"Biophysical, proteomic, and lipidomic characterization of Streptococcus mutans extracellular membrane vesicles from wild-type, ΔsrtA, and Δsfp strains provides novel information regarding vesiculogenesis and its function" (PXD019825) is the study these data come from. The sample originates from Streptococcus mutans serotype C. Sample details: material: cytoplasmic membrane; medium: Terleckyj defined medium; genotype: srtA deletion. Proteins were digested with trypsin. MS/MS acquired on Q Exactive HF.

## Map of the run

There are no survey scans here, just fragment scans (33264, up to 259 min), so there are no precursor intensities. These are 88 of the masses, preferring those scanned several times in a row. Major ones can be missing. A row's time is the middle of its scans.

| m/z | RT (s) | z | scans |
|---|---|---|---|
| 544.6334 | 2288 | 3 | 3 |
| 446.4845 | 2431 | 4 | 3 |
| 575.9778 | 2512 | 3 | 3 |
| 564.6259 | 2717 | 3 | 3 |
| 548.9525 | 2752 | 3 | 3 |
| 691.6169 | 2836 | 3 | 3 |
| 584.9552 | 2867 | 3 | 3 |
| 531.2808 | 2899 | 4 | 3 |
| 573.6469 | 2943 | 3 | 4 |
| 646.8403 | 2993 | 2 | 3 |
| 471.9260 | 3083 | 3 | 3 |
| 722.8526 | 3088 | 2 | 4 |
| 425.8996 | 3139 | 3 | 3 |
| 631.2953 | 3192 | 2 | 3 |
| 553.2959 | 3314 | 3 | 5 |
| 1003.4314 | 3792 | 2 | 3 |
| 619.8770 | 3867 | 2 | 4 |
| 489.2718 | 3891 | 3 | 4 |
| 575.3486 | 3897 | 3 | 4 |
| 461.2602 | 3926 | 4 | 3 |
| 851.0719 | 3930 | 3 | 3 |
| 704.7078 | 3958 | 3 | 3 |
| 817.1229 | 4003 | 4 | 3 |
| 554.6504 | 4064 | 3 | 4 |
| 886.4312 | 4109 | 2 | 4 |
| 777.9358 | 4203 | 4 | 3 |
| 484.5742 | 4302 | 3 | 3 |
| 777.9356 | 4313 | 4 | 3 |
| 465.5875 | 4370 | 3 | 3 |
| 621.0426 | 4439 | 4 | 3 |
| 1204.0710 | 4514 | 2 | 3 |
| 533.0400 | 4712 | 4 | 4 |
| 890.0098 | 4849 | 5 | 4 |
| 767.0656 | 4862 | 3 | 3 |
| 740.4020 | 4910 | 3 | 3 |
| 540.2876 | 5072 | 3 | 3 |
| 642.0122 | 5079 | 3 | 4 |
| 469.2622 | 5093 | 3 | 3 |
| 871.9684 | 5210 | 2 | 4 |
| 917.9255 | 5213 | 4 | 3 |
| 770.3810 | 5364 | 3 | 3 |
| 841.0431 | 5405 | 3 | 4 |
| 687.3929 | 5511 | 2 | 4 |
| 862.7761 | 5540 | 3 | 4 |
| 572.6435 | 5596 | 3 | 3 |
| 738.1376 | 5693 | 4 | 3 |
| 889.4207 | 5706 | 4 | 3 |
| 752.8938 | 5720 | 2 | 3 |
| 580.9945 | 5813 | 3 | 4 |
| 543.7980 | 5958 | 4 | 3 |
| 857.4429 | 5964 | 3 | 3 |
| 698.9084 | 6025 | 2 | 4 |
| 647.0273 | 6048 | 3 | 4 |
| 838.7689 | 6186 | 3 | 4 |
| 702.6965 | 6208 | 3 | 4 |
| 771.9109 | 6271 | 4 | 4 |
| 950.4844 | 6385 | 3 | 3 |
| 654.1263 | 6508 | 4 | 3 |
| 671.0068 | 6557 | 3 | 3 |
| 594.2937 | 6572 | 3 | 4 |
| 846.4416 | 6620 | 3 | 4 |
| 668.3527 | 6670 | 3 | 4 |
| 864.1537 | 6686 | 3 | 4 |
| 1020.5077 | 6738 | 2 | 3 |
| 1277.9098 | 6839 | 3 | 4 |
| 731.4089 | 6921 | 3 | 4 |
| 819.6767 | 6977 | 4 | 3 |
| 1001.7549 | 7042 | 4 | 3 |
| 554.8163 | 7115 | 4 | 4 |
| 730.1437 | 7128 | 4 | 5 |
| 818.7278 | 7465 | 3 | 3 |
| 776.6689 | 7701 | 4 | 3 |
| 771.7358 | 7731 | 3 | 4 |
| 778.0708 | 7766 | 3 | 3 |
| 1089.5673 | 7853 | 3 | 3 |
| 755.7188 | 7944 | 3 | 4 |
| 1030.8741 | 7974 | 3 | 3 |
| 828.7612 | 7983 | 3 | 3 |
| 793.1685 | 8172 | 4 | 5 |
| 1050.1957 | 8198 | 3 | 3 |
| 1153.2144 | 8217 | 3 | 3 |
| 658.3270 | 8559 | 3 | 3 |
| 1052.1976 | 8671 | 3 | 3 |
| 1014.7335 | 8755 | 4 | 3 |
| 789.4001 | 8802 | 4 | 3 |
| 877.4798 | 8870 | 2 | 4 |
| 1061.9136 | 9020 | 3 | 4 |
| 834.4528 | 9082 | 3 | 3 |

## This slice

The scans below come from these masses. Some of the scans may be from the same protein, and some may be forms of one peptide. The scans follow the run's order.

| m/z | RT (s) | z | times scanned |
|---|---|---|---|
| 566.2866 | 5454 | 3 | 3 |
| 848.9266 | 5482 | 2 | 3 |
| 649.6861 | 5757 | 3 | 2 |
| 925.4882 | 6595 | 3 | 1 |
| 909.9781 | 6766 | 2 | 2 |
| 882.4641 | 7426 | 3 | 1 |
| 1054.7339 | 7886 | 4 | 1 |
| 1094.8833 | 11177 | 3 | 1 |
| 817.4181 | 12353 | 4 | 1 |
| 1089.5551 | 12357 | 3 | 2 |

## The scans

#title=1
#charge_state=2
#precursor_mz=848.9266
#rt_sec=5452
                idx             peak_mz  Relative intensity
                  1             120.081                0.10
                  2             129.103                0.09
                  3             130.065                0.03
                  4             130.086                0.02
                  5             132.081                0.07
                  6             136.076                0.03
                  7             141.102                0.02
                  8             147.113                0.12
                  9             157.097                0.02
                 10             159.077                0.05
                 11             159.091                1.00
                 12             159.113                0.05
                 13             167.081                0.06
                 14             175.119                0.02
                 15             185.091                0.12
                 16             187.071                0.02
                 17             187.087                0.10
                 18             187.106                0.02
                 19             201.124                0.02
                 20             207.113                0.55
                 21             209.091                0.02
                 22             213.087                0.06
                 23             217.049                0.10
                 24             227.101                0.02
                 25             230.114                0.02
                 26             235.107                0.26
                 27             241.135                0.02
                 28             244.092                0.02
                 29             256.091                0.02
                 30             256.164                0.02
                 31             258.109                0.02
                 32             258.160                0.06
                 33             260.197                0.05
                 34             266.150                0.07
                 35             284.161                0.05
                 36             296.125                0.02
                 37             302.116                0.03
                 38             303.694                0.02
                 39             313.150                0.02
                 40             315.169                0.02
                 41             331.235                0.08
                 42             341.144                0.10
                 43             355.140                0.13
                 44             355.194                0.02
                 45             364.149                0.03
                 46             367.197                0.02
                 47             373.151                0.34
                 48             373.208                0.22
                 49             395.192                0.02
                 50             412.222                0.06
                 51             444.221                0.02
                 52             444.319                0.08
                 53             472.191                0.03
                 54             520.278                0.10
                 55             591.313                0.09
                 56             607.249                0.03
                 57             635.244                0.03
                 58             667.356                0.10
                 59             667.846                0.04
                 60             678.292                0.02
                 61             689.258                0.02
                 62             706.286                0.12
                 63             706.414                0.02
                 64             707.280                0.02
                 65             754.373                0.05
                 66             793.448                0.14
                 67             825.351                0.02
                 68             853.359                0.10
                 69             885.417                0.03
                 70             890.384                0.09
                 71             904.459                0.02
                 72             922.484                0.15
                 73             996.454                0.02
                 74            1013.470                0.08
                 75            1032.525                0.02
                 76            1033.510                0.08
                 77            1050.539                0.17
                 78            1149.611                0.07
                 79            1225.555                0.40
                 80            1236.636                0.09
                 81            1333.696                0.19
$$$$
Peak annotations:
147.113  y1
260.197  y2
331.235  y3
444.319  y4
706.414  y6
793.448  y7
922.484  y8
1050.539  y9
1149.611  y10
1236.636  y11
1333.696  y12
667.356  y12^2
235.107  b2
364.149  b3
129.103  y1-H2O
130.086  y1-NH3
1032.525  y9-H2O
1033.510  y9-NH3
207.113  a2
266.150  internal PSV-H2O
284.161  internal PSV
120.081  imm. F
Best candidate: SFEPSVQESFDIALK (confidence 99%)
Source protein: Septation ring formation regulator EzrA (ezrA, Q8DTQ3)

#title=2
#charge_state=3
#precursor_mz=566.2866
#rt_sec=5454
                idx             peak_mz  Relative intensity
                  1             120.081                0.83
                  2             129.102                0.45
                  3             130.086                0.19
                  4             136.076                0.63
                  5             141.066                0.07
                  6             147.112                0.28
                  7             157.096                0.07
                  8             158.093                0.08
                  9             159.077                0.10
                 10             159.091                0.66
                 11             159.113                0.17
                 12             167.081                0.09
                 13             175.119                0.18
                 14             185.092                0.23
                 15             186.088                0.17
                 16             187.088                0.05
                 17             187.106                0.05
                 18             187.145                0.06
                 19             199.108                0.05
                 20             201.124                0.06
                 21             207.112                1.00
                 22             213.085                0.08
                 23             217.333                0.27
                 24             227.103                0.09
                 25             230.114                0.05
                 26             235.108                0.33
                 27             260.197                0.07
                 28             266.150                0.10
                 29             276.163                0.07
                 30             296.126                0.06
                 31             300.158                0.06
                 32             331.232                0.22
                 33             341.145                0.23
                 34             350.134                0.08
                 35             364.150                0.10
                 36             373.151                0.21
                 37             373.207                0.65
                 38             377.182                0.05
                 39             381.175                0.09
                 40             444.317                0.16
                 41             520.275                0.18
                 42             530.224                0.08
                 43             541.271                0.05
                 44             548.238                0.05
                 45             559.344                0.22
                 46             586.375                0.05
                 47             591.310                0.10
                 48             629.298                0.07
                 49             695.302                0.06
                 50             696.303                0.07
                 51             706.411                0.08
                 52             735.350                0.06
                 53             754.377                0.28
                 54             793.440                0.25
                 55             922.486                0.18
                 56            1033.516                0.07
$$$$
Same neutral mass as scan 1, in a different charge state and at about the same time. Shared peaks include scan 1's b3, y1, y2, y3, y4, y6, y7 and y8.
Peak annotations:
147.112  y1
260.197  y2
331.232  y3
444.317  y4
559.344  y5
706.411  y6
793.440  y7
922.486  y8
235.108  b2
364.150  b3
548.238  b5
129.102  y1-H2O
130.086  y1-NH3
1033.516  y9-NH3
530.224  b5-H2O
629.298  b6-H2O
207.112  a2
157.096  internal PS-CO
159.113  internal SV-CO
167.081  internal PS-H2O
185.092  internal PS
187.106  internal SV
199.108  internal EP-CO
227.103  internal EP
350.134  internal SFD
120.081  imm. F
Best candidate: SFEPSVQESFDIALK (confidence 99%)
Source protein: Septation ring formation regulator EzrA (ezrA, Q8DTQ3)

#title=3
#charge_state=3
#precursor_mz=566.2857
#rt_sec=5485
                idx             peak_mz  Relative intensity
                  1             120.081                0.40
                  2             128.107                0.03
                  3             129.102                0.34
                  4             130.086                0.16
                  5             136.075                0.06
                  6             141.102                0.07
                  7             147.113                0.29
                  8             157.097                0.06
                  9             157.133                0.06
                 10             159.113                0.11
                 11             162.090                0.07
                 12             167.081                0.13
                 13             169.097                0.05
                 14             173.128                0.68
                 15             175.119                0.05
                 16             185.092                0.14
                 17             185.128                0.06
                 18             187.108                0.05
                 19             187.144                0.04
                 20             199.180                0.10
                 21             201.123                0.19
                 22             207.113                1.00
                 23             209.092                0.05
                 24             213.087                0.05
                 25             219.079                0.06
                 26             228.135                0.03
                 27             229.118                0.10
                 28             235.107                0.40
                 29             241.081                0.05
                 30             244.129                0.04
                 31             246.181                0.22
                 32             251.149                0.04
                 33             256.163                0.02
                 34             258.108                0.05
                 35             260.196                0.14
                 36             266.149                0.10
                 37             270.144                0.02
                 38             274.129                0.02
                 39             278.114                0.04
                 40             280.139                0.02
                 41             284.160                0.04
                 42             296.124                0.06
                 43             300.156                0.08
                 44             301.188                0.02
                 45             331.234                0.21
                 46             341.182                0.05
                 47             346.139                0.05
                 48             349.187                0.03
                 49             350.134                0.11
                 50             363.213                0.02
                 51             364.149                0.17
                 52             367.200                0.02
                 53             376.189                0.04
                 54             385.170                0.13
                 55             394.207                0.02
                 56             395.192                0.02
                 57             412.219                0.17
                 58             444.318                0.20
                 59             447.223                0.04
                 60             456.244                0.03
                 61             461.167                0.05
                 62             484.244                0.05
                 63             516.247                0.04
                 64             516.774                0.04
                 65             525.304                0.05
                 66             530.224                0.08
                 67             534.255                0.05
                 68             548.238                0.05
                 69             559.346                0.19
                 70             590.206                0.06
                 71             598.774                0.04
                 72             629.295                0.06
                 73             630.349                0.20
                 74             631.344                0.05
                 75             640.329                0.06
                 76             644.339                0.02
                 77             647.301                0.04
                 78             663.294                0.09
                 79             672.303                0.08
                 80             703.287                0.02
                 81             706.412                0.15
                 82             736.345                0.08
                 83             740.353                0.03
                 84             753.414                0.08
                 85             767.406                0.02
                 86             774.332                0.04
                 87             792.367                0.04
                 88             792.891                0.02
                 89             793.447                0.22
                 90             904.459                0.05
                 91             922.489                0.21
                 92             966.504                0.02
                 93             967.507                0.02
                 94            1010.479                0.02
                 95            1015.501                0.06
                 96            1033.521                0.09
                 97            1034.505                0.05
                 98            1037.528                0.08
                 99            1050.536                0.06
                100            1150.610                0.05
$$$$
The same precursor as scan 2. The peaks in common include that scan's y1, y2, y3, y4, y5, y6, y7 and y8.
Peak annotations:
147.113  y1
260.196  y2
331.234  y3
444.318  y4
559.346  y5
706.412  y6
793.447  y7
922.489  y8
1050.536  y9
235.107  b2
364.149  b3
548.238  b5
647.301  b6
129.102  y1-H2O
130.086  y1-NH3
1033.521  y9-NH3
516.774  y9-H2O^2
346.139  b3-H2O
530.224  b5-H2O
629.295  b6-H2O
207.113  a2
157.097  internal PS-CO
157.133  internal IA-CO
159.113  internal SV-CO
167.081  internal PS-H2O
169.097  internal SV-H2O
185.092  internal PS
185.128  internal IA
187.108  internal SV
201.123  internal DI-CO
228.135  internal VQ
229.118  internal DI
258.108  internal QE
266.149  internal PSV-H2O
284.160  internal PSV
300.156  internal DIA
350.134  internal SFD
376.189  internal FDI
412.219  internal PSVQ
447.223  internal FDIA
120.081  imm. F
Best candidate: SFEPSVQESFDIALK (confidence 99%)
Source protein: Septation ring formation regulator EzrA (ezrA, Q8DTQ3)

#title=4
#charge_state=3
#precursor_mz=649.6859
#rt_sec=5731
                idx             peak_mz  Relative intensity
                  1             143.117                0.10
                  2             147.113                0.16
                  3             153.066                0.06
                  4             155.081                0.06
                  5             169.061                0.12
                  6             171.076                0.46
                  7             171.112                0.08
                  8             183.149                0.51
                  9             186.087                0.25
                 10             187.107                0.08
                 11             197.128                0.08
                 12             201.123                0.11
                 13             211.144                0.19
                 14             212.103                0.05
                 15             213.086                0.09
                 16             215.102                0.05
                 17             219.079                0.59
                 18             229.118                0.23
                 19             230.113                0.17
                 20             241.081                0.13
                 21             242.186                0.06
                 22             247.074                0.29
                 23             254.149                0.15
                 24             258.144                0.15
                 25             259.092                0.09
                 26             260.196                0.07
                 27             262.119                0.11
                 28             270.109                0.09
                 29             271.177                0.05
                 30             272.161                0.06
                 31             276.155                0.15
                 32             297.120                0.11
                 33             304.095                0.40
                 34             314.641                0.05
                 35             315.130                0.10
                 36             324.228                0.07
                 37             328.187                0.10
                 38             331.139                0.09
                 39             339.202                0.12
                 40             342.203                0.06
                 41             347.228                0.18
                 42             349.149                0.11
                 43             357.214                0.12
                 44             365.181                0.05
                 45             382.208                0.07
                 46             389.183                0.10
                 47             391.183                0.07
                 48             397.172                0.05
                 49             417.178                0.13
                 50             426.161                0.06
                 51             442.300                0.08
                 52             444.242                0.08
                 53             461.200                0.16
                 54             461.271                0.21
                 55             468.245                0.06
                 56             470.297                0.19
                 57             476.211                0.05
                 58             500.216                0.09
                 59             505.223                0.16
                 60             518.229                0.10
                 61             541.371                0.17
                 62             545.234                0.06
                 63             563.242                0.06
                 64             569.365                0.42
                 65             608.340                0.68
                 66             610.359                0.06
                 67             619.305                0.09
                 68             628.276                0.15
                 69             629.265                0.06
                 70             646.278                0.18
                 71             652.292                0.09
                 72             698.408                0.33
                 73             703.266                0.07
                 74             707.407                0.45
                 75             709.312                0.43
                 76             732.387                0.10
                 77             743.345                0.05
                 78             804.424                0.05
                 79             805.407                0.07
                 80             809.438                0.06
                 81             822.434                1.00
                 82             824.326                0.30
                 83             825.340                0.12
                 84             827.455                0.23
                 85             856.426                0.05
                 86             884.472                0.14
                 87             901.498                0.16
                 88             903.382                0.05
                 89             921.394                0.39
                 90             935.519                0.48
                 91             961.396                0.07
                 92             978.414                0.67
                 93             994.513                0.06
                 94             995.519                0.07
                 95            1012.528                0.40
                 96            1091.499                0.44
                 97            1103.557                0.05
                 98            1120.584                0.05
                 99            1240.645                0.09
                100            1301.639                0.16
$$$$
Peak annotations:
147.113  y1
260.196  y2
347.228  y3
461.271  y4
608.340  y5
707.407  y6
822.434  y7
935.519  y8
242.186  b2
357.214  b3
470.297  b4
569.365  b5
698.408  b6
827.455  b7
884.472  b8
1012.528  b9
1240.645  b11
444.242  y4-NH3
804.424  y7-H2O
805.407  y7-NH3
339.202  b3-H2O
809.438  b7-H2O
994.513  b9-H2O
442.300  a4
541.371  a5
297.120  internal EGQ-H2O
315.130  internal EGQ
328.187  internal DLV
331.139  internal FNS-H2O
342.203  internal LDL
349.149  internal FNS
476.211  internal DVFN
995.519  b9-H2O isotope
Best candidate: KLDLVEEGQLDVFNSLK (confidence 99%)
Source protein: Septation ring formation regulator EzrA (ezrA, Q8DTQ3)
Looks chimeric with: DMGLTQPILGPDGFNDEK (3+), giving b2 247.074, y2 276.155, b3 304.095, y3 391.183, b4 417.178, y4 505.223, b5 518.229, y5 652.292, y6 709.312, b8 856.426, y8 921.394, y9 978.414, y10 1091.499, y12 1301.639

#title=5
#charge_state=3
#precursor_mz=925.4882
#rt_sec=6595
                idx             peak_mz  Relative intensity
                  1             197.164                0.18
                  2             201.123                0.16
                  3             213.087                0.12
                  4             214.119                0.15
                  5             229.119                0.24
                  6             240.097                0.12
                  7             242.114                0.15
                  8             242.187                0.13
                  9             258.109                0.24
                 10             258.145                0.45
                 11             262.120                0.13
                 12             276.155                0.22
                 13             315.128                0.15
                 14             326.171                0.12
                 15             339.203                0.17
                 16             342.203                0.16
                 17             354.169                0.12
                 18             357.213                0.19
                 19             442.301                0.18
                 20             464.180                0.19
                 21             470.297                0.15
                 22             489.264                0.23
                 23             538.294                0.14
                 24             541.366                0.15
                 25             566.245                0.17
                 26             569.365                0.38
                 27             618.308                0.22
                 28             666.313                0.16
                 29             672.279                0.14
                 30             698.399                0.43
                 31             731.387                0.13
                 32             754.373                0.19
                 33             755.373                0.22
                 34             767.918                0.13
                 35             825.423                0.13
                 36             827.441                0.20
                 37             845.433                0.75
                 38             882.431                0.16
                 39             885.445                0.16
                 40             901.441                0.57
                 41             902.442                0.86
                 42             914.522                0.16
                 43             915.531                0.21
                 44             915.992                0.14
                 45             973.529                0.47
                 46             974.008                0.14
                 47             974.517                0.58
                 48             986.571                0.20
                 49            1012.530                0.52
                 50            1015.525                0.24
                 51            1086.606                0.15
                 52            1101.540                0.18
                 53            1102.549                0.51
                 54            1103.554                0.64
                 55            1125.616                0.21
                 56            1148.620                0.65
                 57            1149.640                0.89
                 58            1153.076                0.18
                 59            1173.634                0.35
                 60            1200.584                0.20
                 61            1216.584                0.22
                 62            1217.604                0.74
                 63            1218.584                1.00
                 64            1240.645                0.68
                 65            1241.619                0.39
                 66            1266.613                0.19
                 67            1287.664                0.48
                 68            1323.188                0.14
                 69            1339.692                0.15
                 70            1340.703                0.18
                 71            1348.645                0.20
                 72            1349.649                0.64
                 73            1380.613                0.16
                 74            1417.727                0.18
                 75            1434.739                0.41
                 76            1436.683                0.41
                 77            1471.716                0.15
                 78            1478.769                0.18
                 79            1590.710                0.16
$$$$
Against scan 4, this peptide measures about 827.41 Da heavier. Recurring here: scan 4's b2, b3, b4, b5, b6, b7, b9 and b11.
Peak annotations:
276.155  y2
489.264  y4
618.308  y5
731.387  y6
845.433  y7
973.529  y8
1086.606  y9
1173.634  y10
767.918  y13^2
825.423  y14^2
974.517  y17^2
1103.554  y19^2
1153.076  y20^2
242.187  b2
357.213  b3
470.297  b4
569.365  b5
698.399  b6
827.441  b7
1012.530  b9
1125.616  b10
1240.645  b11
1339.692  b12
258.145  y2-H2O
1417.727  y12-H2O
339.203  b3-H2O
1241.619  b22-NH3^2
442.301  a4
541.366  a5
315.128  internal EGQ
342.203  internal LDL
1340.703  b12 isotope
Best candidate: KLDLVEEGQLDVFN(deam)SLKNIENVEK (confidence 70%)
Source protein: Septation ring formation regulator EzrA (ezrA, Q8DTQ3), if the peptide is right

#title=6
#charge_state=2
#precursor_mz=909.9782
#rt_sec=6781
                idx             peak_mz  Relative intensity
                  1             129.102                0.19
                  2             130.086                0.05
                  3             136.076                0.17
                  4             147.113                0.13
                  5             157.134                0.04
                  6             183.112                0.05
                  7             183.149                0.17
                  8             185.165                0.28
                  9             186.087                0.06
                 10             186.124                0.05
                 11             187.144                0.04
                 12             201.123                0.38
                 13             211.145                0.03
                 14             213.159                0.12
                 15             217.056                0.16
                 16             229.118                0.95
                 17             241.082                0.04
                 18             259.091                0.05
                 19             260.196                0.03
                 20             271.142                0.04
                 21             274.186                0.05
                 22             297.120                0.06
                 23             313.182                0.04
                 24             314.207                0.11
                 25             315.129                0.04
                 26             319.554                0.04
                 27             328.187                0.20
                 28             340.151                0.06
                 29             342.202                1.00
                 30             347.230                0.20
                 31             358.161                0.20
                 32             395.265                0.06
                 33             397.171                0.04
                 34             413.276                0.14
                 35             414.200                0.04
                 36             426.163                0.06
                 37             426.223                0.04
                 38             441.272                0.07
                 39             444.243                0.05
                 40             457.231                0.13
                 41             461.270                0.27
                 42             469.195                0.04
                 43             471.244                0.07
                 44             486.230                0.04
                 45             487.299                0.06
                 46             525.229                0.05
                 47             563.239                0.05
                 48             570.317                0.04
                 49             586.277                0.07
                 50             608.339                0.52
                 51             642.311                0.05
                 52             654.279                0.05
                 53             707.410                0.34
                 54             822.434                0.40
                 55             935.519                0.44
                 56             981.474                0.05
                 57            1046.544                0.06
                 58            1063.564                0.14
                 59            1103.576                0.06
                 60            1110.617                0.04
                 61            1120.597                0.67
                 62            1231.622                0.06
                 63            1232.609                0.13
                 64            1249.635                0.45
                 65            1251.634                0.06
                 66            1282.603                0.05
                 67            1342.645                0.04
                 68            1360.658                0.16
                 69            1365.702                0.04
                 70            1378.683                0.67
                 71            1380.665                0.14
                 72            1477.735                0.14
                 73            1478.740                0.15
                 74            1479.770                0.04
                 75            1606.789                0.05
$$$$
Relative to scan 4, the neutral mass is about 128.09 Da lighter. Recurring here: that scan's y1, y2, y3, y4, y5, y6, y7 and y8. Shifted by that mass: that scan's b3 to 229.118 (b2 here), b4 to 342.202 (b3 here), b5 to 441.272 (b4 here), b6 to 570.317 (b5 here).
Peak annotations:
147.113  y1
260.196  y2
347.230  y3
461.270  y4
608.339  y5
707.410  y6
822.434  y7
935.519  y8
1063.564  y9
1120.597  y10
1249.635  y11
1378.683  y12
1477.735  y13
229.118  b2
342.202  b3
441.272  b4
570.317  b5
129.102  y1-H2O
130.086  y1-NH3
444.243  y4-NH3
1046.544  y9-NH3
1103.576  y10-NH3
1231.622  y11-H2O
1232.609  y11-NH3
1360.658  y12-H2O
201.123  a2
314.207  a3
413.276  a4
185.165  internal LV-CO
186.087  internal GQ
213.159  internal LV
241.082  internal EE-H2O
259.091  internal EE
297.120  internal EGQ-H2O
315.129  internal EGQ
328.187  internal DLV
340.151  internal VEE-H2O
358.161  internal VEE
414.200  internal GQLD
457.231  internal DLVE
471.244  internal LVEE
1478.740  y13 isotope
Best candidate: LDLVEEGQLDVFNSLK (confidence 99%)
Source protein: Septation ring formation regulator EzrA (ezrA, Q8DTQ3)

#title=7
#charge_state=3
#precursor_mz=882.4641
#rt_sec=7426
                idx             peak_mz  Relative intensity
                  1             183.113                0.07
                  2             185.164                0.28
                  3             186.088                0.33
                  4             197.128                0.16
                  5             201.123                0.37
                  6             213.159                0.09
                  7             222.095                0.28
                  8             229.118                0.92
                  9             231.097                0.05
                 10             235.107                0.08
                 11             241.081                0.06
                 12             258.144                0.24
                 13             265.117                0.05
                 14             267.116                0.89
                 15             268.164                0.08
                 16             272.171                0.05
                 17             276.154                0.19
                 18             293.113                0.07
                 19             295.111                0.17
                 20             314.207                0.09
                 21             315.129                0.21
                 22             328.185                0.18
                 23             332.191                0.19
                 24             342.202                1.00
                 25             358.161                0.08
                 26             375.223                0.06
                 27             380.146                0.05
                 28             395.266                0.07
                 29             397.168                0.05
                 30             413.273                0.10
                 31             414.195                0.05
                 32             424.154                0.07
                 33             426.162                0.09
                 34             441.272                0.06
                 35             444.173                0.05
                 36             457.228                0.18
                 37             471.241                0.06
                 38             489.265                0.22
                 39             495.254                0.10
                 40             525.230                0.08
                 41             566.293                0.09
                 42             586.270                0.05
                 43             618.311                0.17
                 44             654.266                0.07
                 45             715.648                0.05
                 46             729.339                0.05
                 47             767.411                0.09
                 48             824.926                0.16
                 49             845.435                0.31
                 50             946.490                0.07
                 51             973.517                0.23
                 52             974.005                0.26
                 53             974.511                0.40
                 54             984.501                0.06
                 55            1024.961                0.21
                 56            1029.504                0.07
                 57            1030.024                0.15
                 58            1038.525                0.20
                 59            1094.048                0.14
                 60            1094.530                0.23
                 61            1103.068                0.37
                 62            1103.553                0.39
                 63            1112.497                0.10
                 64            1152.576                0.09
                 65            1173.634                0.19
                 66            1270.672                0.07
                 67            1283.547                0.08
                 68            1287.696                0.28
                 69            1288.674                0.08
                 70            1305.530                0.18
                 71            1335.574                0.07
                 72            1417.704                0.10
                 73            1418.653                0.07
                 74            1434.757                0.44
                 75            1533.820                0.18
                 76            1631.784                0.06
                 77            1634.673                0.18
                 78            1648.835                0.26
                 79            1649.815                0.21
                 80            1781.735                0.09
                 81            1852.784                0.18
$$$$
Relative to scan 6, the neutral mass is about 826.43 Da heavier. Shared peaks include scan 6's b2, b3 and b4. Shifted by that mass: scan 6's y3 to 1173.634 (y10 here), y4 to 1287.696 (y11 here), y5 to 1434.757 (y12 here), y6 to 1533.820 (y13 here), y7 to 1648.835 (y14 here).
Peak annotations:
276.154  y2
375.223  y3
489.265  y4
618.311  y5
845.435  y7
973.517  y8
1173.634  y10
1287.696  y11
1434.757  y12
1533.820  y13
767.411  y13^2
1648.835  y14
824.926  y14^2
974.005  y17^2
1038.525  y18^2
1103.068  y19^2
1152.576  y20^2
229.118  b2
342.202  b3
441.272  b4
258.144  y2-H2O
1270.672  y11-NH3
1417.704  y12-NH3
1030.024  y18-NH3^2
1094.048  y19-H2O^2
1094.530  b10-H2O
201.123  a2
314.207  a3
413.273  a4
185.164  internal LV-CO
186.088  internal GQ
213.159  internal LV
315.129  internal EGQ
328.185  internal DLV
358.161  internal VEE
414.195  internal GQLD
444.173  internal EEGQ
457.228  internal DLVE
471.241  internal LVEE
974.511  y17^2 isotope
Best candidate: LDLVEEGQLDVFNSLKNIENVEK (confidence 99%)
Source protein: Septation ring formation regulator EzrA (ezrA, Q8DTQ3)

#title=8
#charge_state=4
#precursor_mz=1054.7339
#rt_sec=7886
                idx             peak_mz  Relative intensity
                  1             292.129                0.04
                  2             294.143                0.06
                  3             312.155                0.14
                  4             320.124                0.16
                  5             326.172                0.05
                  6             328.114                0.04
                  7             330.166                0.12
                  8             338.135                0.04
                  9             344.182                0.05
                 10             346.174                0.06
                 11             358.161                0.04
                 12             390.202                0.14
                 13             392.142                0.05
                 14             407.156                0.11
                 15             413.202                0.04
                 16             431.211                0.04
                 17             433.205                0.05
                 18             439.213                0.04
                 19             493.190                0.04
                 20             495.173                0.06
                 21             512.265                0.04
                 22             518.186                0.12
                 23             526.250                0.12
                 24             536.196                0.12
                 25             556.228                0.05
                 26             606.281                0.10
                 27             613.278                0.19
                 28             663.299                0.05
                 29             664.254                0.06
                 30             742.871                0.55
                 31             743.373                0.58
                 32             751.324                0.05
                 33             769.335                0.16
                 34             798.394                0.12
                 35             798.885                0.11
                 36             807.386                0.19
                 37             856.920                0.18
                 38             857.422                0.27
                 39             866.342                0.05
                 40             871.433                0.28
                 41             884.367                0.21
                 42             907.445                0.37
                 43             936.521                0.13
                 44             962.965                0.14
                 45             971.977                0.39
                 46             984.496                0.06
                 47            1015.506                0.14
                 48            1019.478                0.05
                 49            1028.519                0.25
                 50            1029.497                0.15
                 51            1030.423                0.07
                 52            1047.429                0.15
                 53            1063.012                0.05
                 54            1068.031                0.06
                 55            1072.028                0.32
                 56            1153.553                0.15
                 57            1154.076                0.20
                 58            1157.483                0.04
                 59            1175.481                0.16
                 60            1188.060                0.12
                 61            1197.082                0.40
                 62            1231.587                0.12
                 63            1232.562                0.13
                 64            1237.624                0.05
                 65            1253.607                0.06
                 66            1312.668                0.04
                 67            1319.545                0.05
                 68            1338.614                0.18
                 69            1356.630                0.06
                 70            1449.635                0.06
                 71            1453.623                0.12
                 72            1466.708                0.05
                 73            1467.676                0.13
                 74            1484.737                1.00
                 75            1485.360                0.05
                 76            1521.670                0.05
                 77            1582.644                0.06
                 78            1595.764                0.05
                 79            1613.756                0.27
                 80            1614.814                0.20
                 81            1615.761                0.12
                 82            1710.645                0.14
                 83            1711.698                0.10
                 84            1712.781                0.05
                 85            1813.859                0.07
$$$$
Peak annotations:
439.213  y3
526.250  y4
613.278  y5
1015.506  y8
1231.587  y10
1484.737  y13
742.871  y13^2
1613.756  y14
807.386  y14^2
856.920  y15^2
907.445  y16^2
971.977  y17^2
1028.519  y18^2
1072.028  y19^2
1153.553  y20^2
1197.082  y21^2
798.394  y21^3
1253.607  y22^2
390.202  b3
606.281  b5
769.335  b6
884.367  b7
1047.429  b8
1175.481  b9
1319.545  b11
1312.668  y11-H2O
1466.708  y13-H2O
1595.764  y14-H2O
798.885  y14-NH3^2
962.965  y17-H2O^2
1063.012  y19-H2O^2
1188.060  y21-H2O^2
751.324  b6-H2O
866.342  b7-H2O
1157.483  b9-H2O
292.129  internal YQ
312.155  internal EIS-H2O
320.124  internal SYS-H2O
326.172  internal VEP
330.166  internal EIS
338.135  internal SYS
344.182  internal LET
358.161  internal DEI
392.142  internal FDE
407.156  internal DYQ
431.211  internal SLET
493.190  internal FETD
495.173  internal TDYD
743.373  y13^2 isotope
857.422  y15^2 isotope
Best candidate: LFETDYDYQGSFDEISYSLETVEPGVTDRFVSSYEK (confidence 99%)
Source protein: Septation ring formation regulator EzrA (ezrA, Q8DTQ3)

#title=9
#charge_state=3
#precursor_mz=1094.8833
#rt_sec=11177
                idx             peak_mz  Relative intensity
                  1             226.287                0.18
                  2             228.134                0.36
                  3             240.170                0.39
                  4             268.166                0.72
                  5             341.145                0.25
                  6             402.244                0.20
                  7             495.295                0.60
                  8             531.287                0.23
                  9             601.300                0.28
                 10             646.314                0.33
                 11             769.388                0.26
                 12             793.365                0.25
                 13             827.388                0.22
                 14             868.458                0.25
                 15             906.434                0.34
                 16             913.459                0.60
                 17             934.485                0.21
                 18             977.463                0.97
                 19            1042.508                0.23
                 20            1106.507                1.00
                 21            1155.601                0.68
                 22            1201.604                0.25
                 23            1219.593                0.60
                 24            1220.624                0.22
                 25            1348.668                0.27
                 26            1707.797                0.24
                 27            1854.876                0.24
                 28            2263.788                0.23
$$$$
Peak annotations:
402.244  y3
531.287  y4
646.314  y5
793.365  y6
906.434  y7
977.463  y8
1106.507  y9
1219.593  y10
1707.797  y15
1854.876  y16
228.134  b2
495.295  b5
1155.601  y10-CH4SO
1201.604  y10-H2O
601.300  y10-H2O^2
1042.508  y18-NH3^2
268.166  internal LPG
341.145  internal PQD
Best candidate: NLPGIPQDFLSVFFTTSAQLEALM(ox)DELNR (confidence 90%)
Source protein: Septation ring formation regulator EzrA (ezrA, Q8DTQ3)

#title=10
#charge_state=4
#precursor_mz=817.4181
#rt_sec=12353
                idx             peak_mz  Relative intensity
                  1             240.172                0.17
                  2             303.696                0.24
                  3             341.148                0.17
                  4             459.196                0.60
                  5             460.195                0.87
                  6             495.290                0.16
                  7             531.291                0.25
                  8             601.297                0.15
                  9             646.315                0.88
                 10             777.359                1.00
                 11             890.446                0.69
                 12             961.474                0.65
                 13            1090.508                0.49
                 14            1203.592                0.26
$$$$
Against scan 9, the neutral mass is about 15.98 Da lighter. The peaks in common include that scan's b5, y4 and y5. Shifted by that mass: that scan's y7 to 890.446, y8 to 961.474, y9 to 1090.508, y10 to 1203.592.
Peak annotations:
531.291  y4
646.315  y5
777.359  y6
890.446  y7
961.474  y8
1090.508  y9
1203.592  y10
495.290  b5
341.148  internal PQD
601.297  internal PQDFL
Best candidate: NLPGIPQDFLSVFFTTSAQLEALMDELNR (confidence 90%)
Source protein: Septation ring formation regulator EzrA (ezrA, Q8DTQ3)

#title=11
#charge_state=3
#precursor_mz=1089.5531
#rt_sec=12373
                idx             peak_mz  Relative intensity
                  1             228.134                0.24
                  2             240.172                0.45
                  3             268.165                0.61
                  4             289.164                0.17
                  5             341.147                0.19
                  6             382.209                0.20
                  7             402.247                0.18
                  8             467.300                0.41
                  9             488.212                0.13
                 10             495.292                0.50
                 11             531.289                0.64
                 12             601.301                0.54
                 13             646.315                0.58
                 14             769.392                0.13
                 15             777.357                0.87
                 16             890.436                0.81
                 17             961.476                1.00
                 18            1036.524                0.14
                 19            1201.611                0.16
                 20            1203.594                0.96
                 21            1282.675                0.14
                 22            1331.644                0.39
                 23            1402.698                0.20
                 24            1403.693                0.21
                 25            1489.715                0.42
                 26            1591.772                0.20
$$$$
The same neutral mass as scan 10, in a different charge state and at about the same time. Shared peaks include scan 10's b5, y4, y5, y6, y7, y8 and y10.
Peak annotations:
289.164  y2
402.247  y3
531.289  y4
646.315  y5
777.357  y6
890.436  y7
961.476  y8
1203.594  y10
1331.644  y11
1402.698  y12
1489.715  y13
228.134  b2
382.209  b4
495.292  b5
467.300  a5
268.165  internal LPG
341.147  internal PQD
488.212  internal PQDF
601.301  internal PQDFL
1403.693  y12 isotope
Best candidate: NLPGIPQDFLSVFFTTSAQLEALMDELNR (confidence 99%)
Source protein: Septation ring formation regulator EzrA (ezrA, Q8DTQ3)

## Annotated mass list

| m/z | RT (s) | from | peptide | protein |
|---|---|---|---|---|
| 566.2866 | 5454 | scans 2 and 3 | SFEPSVQESFDIALK | ezrA |
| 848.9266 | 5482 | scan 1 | SFEPSVQESFDIALK | ezrA |
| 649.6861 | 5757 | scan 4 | KLDLVEEGQLDVFNSLK | ezrA |
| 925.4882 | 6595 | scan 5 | KLDLVEEGQLDVFN(deam)SLKNIENVEK (uncertain) | ezrA, if the peptide is right |
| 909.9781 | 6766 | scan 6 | LDLVEEGQLDVFNSLK | ezrA |
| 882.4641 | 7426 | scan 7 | LDLVEEGQLDVFNSLKNIENVEK | ezrA |
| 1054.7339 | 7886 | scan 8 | LFETDYDYQGSFDEISYSLETVEPGVTDRFVSSYEK | ezrA |
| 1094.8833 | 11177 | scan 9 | NLPGIPQDFLSVFFTTSAQLEALM(ox)DELNR | ezrA |
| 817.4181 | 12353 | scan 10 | NLPGIPQDFLSVFFTTSAQLEALMDELNR | ezrA |
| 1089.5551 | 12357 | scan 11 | NLPGIPQDFLSVFFTTSAQLEALMDELNR | ezrA |

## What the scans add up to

- Scans 1, 2, 3, 4, 6, 7, 8, 9, 10 and 11: 6 peptides of Septation ring formation regulator EzrA (ezrA, Q8DTQ3). These scans cover residues 394-417, 441-469 and 517-567 of its 574 residues. Scan 5 may belong here too.